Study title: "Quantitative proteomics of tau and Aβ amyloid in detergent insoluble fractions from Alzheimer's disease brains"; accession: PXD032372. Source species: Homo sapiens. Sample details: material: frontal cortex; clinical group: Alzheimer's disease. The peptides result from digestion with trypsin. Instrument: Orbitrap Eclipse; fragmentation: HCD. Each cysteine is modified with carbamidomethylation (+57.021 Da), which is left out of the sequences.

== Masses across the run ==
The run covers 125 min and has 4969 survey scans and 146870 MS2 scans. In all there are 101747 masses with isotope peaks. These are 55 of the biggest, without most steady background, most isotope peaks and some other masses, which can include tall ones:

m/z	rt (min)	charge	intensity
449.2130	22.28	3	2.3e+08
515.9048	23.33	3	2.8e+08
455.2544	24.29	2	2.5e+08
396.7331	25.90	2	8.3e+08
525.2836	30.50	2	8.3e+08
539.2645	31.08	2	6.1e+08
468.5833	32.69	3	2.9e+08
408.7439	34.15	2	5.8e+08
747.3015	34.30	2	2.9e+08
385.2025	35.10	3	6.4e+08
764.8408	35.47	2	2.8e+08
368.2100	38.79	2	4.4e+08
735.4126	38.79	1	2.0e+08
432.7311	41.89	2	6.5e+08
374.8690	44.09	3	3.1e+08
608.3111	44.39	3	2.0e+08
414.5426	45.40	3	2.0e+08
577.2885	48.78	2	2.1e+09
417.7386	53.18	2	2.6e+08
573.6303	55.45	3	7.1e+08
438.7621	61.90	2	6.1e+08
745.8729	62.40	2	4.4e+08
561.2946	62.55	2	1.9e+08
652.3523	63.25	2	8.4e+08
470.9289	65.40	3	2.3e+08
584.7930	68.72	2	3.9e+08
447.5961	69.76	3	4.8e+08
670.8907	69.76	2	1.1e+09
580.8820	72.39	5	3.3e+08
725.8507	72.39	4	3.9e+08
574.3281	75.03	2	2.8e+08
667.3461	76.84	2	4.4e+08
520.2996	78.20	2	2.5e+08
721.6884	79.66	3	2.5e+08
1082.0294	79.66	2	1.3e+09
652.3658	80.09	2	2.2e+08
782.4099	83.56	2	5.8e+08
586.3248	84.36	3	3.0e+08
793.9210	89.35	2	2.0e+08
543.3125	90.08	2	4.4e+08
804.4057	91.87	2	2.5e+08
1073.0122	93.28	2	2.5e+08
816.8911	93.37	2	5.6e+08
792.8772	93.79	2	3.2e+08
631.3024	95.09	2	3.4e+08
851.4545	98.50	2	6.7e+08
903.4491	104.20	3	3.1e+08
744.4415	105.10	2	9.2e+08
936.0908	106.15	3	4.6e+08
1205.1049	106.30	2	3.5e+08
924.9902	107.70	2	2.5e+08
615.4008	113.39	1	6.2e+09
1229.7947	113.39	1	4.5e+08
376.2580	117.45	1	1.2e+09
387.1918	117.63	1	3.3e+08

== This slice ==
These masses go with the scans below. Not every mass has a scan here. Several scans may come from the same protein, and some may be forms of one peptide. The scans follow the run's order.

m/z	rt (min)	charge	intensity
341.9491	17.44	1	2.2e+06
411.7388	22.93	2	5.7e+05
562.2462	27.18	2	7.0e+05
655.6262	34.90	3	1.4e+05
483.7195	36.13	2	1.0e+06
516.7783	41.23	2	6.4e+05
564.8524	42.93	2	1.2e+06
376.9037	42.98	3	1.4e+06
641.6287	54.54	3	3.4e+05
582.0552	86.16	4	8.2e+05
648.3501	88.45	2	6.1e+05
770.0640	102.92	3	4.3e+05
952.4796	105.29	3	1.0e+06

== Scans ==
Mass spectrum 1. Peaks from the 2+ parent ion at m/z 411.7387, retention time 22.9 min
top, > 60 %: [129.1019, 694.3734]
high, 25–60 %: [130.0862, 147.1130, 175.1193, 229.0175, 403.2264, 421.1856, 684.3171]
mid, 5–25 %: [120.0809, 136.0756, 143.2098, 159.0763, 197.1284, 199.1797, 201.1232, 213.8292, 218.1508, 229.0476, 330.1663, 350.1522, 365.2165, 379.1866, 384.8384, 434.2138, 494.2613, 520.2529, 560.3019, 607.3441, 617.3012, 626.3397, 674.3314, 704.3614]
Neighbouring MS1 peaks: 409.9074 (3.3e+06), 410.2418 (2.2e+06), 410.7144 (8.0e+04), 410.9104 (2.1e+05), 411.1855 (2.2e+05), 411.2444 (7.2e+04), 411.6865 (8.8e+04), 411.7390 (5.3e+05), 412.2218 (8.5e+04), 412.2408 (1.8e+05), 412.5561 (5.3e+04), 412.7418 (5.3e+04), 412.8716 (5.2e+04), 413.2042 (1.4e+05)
Peak assignments:
  147.1130 y1+ +K
  218.1508 y2+ +A
  365.2165 y3+ +F
  494.2613 y4+ +E
  607.3441 y5+ +L
  694.3734 y6+ +S
  129.1019 y1-H2O+
  130.0862 y1-NH3+
  201.1232 y2-NH3+
  403.2264 parent-NH3++
  330.1663 internal SLE
  120.0809 F immonium
Proposed peptide: KSLEFAK
ID confidence: 99%
Alternatives: none
Source protein: Ras-specific guanine nucleotide-releasing factor 2 (RASGRF2, O14827)

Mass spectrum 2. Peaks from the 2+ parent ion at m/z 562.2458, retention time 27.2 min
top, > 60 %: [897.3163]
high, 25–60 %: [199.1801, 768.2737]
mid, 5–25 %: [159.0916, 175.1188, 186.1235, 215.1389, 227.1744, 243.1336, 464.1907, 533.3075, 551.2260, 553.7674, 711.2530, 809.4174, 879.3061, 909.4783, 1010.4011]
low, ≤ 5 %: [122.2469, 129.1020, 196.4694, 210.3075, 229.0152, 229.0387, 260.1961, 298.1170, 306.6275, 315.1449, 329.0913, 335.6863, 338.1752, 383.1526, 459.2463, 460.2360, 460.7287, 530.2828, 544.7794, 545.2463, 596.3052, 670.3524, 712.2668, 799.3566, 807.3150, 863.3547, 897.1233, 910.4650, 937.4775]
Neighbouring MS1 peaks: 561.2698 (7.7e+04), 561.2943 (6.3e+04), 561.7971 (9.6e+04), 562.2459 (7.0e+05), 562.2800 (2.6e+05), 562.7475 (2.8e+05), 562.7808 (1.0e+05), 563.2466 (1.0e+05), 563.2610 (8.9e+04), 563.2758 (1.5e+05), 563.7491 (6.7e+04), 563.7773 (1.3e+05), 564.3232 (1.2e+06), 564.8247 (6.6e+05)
Peak assignments:
  175.1188 y1+ +R
  464.1907 y3+ +CE
  551.2260 y4+ +S
  711.2530 y5+ +C
  768.2737 y6+ +G
  897.3163 y7+ +E
  1010.4011 y8+ +L
  227.1744 b2+ +LL
  879.3061 y7-H2O+
  199.1801 a2+
  215.1389 internal LE-CO
  243.1336 internal LE
Proposed peptide: LLEGCSCER
ID confidence: 99%
Alternatives: none
Source protein: Ras-specific guanine nucleotide-releasing factor 2 (RASGRF2, O14827)

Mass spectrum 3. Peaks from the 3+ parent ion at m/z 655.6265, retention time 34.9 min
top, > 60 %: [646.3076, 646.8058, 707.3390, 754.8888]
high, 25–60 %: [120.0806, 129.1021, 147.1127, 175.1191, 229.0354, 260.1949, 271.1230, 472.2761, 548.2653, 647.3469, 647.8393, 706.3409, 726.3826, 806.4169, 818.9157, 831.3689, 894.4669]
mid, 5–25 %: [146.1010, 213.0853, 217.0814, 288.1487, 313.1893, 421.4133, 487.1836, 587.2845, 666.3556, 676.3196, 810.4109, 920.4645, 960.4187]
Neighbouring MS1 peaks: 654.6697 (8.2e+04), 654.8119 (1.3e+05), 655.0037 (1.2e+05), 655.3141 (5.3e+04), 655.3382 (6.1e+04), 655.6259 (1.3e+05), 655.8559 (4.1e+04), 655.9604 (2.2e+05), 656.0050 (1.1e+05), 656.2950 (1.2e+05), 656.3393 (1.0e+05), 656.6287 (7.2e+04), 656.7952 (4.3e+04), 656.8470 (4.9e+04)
Peak assignments:
  147.1127 y1+ +K
  260.1949 y2+ +I
  472.2761 y4+ +PD
  831.3689 y7+ +DED
  960.4187 y8+ +E
  288.1487 b2+ +MR
  548.2653 b4+ +PY
  676.3196 b5+ +Q
  129.1021 y1-H2O+
  271.1230 b2-NH3+
Proposed peptide: MRPYQSNQEDEDPDIK
ID confidence: 99%
Alternatives: none
Source protein: Ras-specific guanine nucleotide-releasing factor 2 (RASGRF2, O14827)

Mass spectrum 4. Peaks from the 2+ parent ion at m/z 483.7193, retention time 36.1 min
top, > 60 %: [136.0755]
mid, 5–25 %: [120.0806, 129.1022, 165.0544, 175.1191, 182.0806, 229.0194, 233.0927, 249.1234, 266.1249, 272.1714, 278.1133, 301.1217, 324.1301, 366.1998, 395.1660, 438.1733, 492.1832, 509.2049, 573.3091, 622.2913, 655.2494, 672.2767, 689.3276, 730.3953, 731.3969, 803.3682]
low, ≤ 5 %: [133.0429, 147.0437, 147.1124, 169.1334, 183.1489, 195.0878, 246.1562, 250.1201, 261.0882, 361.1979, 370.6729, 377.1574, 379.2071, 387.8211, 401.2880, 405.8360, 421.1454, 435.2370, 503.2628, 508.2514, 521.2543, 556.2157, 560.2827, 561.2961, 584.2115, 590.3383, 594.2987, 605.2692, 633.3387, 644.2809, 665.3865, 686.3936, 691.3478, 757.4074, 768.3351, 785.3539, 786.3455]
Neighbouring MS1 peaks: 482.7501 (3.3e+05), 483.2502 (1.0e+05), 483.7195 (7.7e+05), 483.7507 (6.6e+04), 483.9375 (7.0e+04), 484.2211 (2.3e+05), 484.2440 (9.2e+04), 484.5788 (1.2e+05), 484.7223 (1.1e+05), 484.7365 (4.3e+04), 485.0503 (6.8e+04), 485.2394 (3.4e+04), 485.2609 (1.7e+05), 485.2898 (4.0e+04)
Peak assignments:
  182.0806 y1+ +Y
  366.1998 y3+ +AL
  503.2628 y4+ +H
  560.2827 y5+ +G
  689.3276 y6+ +E
  803.3682 y7+ +N
  278.1133 b2+ +YN
  301.1217 b5++ +EGH
  672.2767 b6+ +A
  785.3539 b7+ +L
  786.3455 y7-NH3+
  261.0882 b2-NH3+
  584.2115 b5-NH3+
  655.2494 b6-NH3+
  768.3351 b7-NH3+
  250.1201 a2+
  644.2809 a6+
  195.0878 internal GH
  266.1249 internal GHA
  324.1301 internal EGH
  379.2071 internal GHAL
  395.1660 internal EGHA
  438.1733 internal NEGH
  136.0755 Y immonium
Proposed peptide: YNEGHALY
ID confidence: 99%
Alternatives: none
Source protein: Ras-specific guanine nucleotide-releasing factor 2 (RASGRF2, O14827)

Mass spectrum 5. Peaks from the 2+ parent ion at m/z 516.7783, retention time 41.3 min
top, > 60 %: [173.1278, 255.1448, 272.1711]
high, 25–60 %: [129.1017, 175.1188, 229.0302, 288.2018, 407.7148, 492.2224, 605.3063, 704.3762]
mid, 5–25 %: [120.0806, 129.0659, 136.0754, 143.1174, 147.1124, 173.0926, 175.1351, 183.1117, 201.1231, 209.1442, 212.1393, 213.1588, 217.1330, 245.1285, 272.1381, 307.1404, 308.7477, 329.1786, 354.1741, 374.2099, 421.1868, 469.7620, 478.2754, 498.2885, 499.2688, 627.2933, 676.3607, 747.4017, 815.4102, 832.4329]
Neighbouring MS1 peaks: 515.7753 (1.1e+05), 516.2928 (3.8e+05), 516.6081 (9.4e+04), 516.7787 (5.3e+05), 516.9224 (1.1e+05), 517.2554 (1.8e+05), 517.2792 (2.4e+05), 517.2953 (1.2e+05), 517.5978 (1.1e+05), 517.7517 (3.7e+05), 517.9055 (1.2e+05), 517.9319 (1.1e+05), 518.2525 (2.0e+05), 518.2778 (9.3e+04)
Peak assignments:
  147.1124 y1+ +K
  307.1404 y2+ +C
  421.1868 y3+ +N
  492.2224 y4+ +A
  605.3063 y5+ +L
  704.3762 y6+ +V
  832.4329 y7+ +Q
  201.1231 b2+ +SL
  329.1786 b3+ +Q
  129.1017 y1-H2O+
  815.4102 y7-NH3+
  183.1117 b2-H2O+
  173.1278 a2+
Proposed peptide: SLQVLANCK
ID confidence: 99%
Alternatives: none
Source protein: Ras-specific guanine nucleotide-releasing factor 2 (RASGRF2, O14827)

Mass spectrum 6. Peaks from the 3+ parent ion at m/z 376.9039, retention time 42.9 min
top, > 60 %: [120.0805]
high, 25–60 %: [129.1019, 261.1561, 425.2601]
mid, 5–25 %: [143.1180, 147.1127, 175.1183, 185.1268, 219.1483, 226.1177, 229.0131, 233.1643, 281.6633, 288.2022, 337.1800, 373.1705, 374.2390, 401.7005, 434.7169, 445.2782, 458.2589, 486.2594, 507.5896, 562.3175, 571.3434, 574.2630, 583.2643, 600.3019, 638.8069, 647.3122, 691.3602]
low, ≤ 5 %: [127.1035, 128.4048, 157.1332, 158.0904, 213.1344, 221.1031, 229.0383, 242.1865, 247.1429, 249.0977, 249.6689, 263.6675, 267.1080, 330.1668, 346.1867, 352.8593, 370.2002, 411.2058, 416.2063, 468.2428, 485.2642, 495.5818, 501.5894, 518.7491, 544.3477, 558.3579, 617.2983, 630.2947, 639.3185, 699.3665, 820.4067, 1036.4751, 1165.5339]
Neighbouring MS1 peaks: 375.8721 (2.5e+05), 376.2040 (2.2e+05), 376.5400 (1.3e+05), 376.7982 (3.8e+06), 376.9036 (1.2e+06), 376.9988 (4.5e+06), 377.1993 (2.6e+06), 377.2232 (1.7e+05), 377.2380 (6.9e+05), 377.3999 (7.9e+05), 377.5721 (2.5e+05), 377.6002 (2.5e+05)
Peak assignments:
  147.1127 y1+ +K
  261.1561 y2+ +N
  374.2390 y3+ +L
  445.2782 y4+ +A
  558.3579 y5+ +I
  242.1865 b2+ +LK
  458.2589 b4+ +SE
  571.3434 b5+ +I
  129.1019 y1-H2O+
Proposed peptide: LKSEIIALNK
ID confidence: 90%
Alternatives: none
Source protein: Ras-specific guanine nucleotide-releasing factor 2 (RASGRF2, O14827)
Probably mixed in: IFVGGIKEDTEEHHLR (5+), giving y1+ 175.1183, y2+ 288.2022, y3+ 425.2601, y4+ 562.3175, y5+ 691.3602, y6+ 820.4067, y8+ 1036.4751

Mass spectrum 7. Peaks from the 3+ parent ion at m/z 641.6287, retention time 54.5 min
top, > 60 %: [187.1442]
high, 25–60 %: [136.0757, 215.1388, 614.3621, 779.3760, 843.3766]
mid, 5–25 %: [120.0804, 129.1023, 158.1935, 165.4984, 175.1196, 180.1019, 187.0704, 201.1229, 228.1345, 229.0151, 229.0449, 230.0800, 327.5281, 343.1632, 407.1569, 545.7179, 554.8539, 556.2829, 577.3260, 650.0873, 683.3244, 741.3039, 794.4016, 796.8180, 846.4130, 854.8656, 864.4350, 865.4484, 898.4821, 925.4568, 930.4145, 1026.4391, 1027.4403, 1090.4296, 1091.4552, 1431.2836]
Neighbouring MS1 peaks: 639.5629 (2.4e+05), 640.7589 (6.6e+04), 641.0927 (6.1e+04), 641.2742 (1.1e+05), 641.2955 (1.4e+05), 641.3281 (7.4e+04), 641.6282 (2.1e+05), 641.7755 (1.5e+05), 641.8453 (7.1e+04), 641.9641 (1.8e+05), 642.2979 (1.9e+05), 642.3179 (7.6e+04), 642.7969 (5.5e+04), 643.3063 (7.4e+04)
Peak assignments:
  175.1196 y1+ +R
  843.3766 y7+
  930.4145 y8+ +S
  1090.4296 y9+ +C
  545.7179 y9++
  741.3039 y12++ +DYI
  854.8656 y14++ +VQ
  215.1388 b2+ +TI
  779.3760 y7-CH4SO+
  1026.4391 y9-CH4SO+
  796.8180 y13-NH3++
  187.1442 a2+
  407.1569 internal QDY
  136.0757 Y immonium
  1027.4403 y9-CH4SO+ 13C
Proposed peptide: TIVQDYICSPHAESM[Oxidation]R
ID confidence: 90%
Alternatives: none
Source protein: Ras-specific guanine nucleotide-releasing factor 2 (RASGRF2, O14827)

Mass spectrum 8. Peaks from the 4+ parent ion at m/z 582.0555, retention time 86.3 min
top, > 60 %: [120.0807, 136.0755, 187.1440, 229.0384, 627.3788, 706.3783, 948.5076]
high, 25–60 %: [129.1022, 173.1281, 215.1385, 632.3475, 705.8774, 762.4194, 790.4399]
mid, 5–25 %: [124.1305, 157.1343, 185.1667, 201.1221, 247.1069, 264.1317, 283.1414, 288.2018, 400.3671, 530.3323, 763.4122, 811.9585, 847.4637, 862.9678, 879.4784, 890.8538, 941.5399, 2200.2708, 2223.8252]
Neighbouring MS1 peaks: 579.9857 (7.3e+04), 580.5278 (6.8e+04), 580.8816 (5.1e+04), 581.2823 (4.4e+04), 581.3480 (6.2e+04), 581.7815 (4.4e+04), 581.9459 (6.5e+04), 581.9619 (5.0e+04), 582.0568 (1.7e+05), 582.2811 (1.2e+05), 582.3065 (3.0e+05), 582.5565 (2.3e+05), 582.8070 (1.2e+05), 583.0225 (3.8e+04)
Peak assignments:
  288.2018 y2+ +LR
  530.3323 y4+ +LE
  627.3788 y5+ +P
  632.3475 y11++
  705.8774 y12++ +F
  762.4194 y13++ +L
  811.9585 y14++ +V
  264.1317 a2+
  173.1281 internal TV-CO
  201.1221 internal TV
  120.0807 F immonium
  136.0755 Y immonium
  706.3783 y12++ 13C
Proposed peptide: QYYFTVLFGHEGQKPLELR
ID confidence: 90%
Alternatives: none
Source protein: Ras-specific guanine nucleotide-releasing factor 2 (RASGRF2, O14827)

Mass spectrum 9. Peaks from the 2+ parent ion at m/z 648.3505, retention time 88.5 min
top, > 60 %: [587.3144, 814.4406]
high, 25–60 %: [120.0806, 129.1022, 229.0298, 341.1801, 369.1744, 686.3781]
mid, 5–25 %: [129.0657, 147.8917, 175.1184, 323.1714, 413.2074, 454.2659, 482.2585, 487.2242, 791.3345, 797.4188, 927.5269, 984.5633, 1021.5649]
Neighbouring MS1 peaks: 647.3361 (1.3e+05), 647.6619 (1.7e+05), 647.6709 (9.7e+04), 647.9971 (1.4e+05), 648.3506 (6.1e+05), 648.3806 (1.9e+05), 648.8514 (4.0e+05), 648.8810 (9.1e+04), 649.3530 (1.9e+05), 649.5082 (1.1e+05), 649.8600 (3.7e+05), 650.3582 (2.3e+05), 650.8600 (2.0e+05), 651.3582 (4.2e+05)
Peak assignments:
  175.1184 y1+ +R
  587.3144 y5+
  686.3781 y6+ +V
  814.4406 y7+ +Q
  927.5269 y8+ +I
  369.1744 b4+
  482.2585 b5+ +I
  797.4188 y7-NH3+
  341.1801 a4+
  454.2659 a5+
Proposed peptide: [Gln->pyro-Glu]-QGSLIQVPSVER
ID confidence: 90%
Alternatives: none
Source protein: Ras-specific guanine nucleotide-releasing factor 2 (RASGRF2, O14827)

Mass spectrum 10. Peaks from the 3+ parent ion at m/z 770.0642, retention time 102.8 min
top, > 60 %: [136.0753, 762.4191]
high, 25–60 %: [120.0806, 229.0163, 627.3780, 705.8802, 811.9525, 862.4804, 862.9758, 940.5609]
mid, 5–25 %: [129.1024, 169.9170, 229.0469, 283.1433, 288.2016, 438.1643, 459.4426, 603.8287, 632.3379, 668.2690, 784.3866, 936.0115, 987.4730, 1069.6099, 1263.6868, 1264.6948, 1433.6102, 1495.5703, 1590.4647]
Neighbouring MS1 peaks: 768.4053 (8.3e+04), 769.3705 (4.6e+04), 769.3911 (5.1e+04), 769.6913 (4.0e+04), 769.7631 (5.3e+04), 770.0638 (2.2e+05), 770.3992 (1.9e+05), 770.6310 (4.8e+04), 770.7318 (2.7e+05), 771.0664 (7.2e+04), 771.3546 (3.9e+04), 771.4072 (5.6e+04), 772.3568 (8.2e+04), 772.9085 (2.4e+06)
Against scan 8, the neutral mass is about 17.02 Da lighter. Recurring here: scan 8's y2+, y5+, y11++, y12++, y13++ and y14++.
Peak assignments:
  288.2016 y2+ +LR
  627.3780 y5+ +PLE
  940.5609 y8+ +GQK
  1069.6099 y9+ +E
  603.8287 y10++ +H
  1263.6868 y11+ +G
  632.3379 y11++
  705.8802 y12++ +F
  762.4191 y13++ +L
  811.9525 y14++ +V
  862.4804 y15++ +T
  936.0115 y16++ +F
  438.1643 b3+ +[Gln->pyro-Glu]-QYY
  668.2690 b5-H2O+
  120.0806 F immonium
  136.0753 Y immonium
  862.9758 y15++ 13C
Proposed peptide: [Gln->pyro-Glu]-QYYFTVLFGHEGQKPLELR
ID confidence: 99%
Alternatives: none
Source protein: Ras-specific guanine nucleotide-releasing factor 2 (RASGRF2, O14827)

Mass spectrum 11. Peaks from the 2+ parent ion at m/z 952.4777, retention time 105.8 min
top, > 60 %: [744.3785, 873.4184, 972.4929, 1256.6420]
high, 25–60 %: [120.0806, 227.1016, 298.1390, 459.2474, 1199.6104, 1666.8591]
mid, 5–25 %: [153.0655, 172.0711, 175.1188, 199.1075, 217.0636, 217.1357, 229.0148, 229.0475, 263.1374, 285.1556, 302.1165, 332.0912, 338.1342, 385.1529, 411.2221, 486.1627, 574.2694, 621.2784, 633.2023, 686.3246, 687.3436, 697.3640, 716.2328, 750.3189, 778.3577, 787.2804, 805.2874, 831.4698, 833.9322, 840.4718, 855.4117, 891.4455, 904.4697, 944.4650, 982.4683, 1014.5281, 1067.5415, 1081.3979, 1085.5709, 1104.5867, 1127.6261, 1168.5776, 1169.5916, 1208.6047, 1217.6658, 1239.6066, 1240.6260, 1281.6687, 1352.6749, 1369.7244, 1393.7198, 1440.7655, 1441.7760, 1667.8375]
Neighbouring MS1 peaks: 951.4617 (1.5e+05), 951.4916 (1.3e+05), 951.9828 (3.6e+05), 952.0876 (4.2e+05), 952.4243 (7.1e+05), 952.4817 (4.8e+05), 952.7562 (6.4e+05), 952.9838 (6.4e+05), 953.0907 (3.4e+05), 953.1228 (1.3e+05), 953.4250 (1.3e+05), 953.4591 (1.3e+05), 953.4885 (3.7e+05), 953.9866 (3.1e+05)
Peak assignments:
  175.1188 y1+ +R
  904.4697 y7+
  1067.5415 y8+ +Y
  1168.5776 y9+ +T
  1281.6687 y10+ +L
  840.4718 y7-CH4SO+
  1104.5867 y9-CH4SO+
  1217.6658 y10-CH4SO+
  217.1357 a2+
  120.0806 F immonium
Proposed peptide: MLETFLTYPM[Oxidation]FQIPR as its M+1 isotope
ID confidence: 55%
Alternatives: none
Source protein: Ras-specific guanine nucleotide-releasing factor 2 (RASGRF2, O14827), if the peptide is right

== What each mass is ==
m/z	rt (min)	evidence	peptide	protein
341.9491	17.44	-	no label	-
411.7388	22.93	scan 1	KSLEFAK	RASGRF2
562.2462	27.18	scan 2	LLEGCSCER	RASGRF2
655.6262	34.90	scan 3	MRPYQSNQEDEDPDIK	RASGRF2
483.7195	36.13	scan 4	YNEGHALY	RASGRF2
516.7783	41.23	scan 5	SLQVLANCK	RASGRF2
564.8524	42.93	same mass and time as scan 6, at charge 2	LKSEIIALNK	RASGRF2
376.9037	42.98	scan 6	LKSEIIALNK	RASGRF2
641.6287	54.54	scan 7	TIVQDYICSPHAESM[Oxidation]R	RASGRF2
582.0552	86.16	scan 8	QYYFTVLFGHEGQKPLELR	RASGRF2
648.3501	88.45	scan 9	[Gln->pyro-Glu]-QGSLIQVPSVER	RASGRF2
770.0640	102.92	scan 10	[Gln->pyro-Glu]-QYYFTVLFGHEGQKPLELR	RASGRF2
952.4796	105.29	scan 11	MLETFLTYPM[Oxidation]FQIPR as its M+1 isotope (uncertain)	RASGRF2, if the peptide is right

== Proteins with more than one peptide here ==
- Scans 1, 2, 3, 4, 5, 6, 7, 8, 9 and 10: 9 peptides of Ras-specific guanine nucleotide-releasing factor 2 (RASGRF2, O14827). These scans cover residues 7-14, 67-75, 96-114, 178-187, 192-207, 227-242, 346-354, 410-416 and 463-474 of its 1237 residues. Scan 11 may belong here too.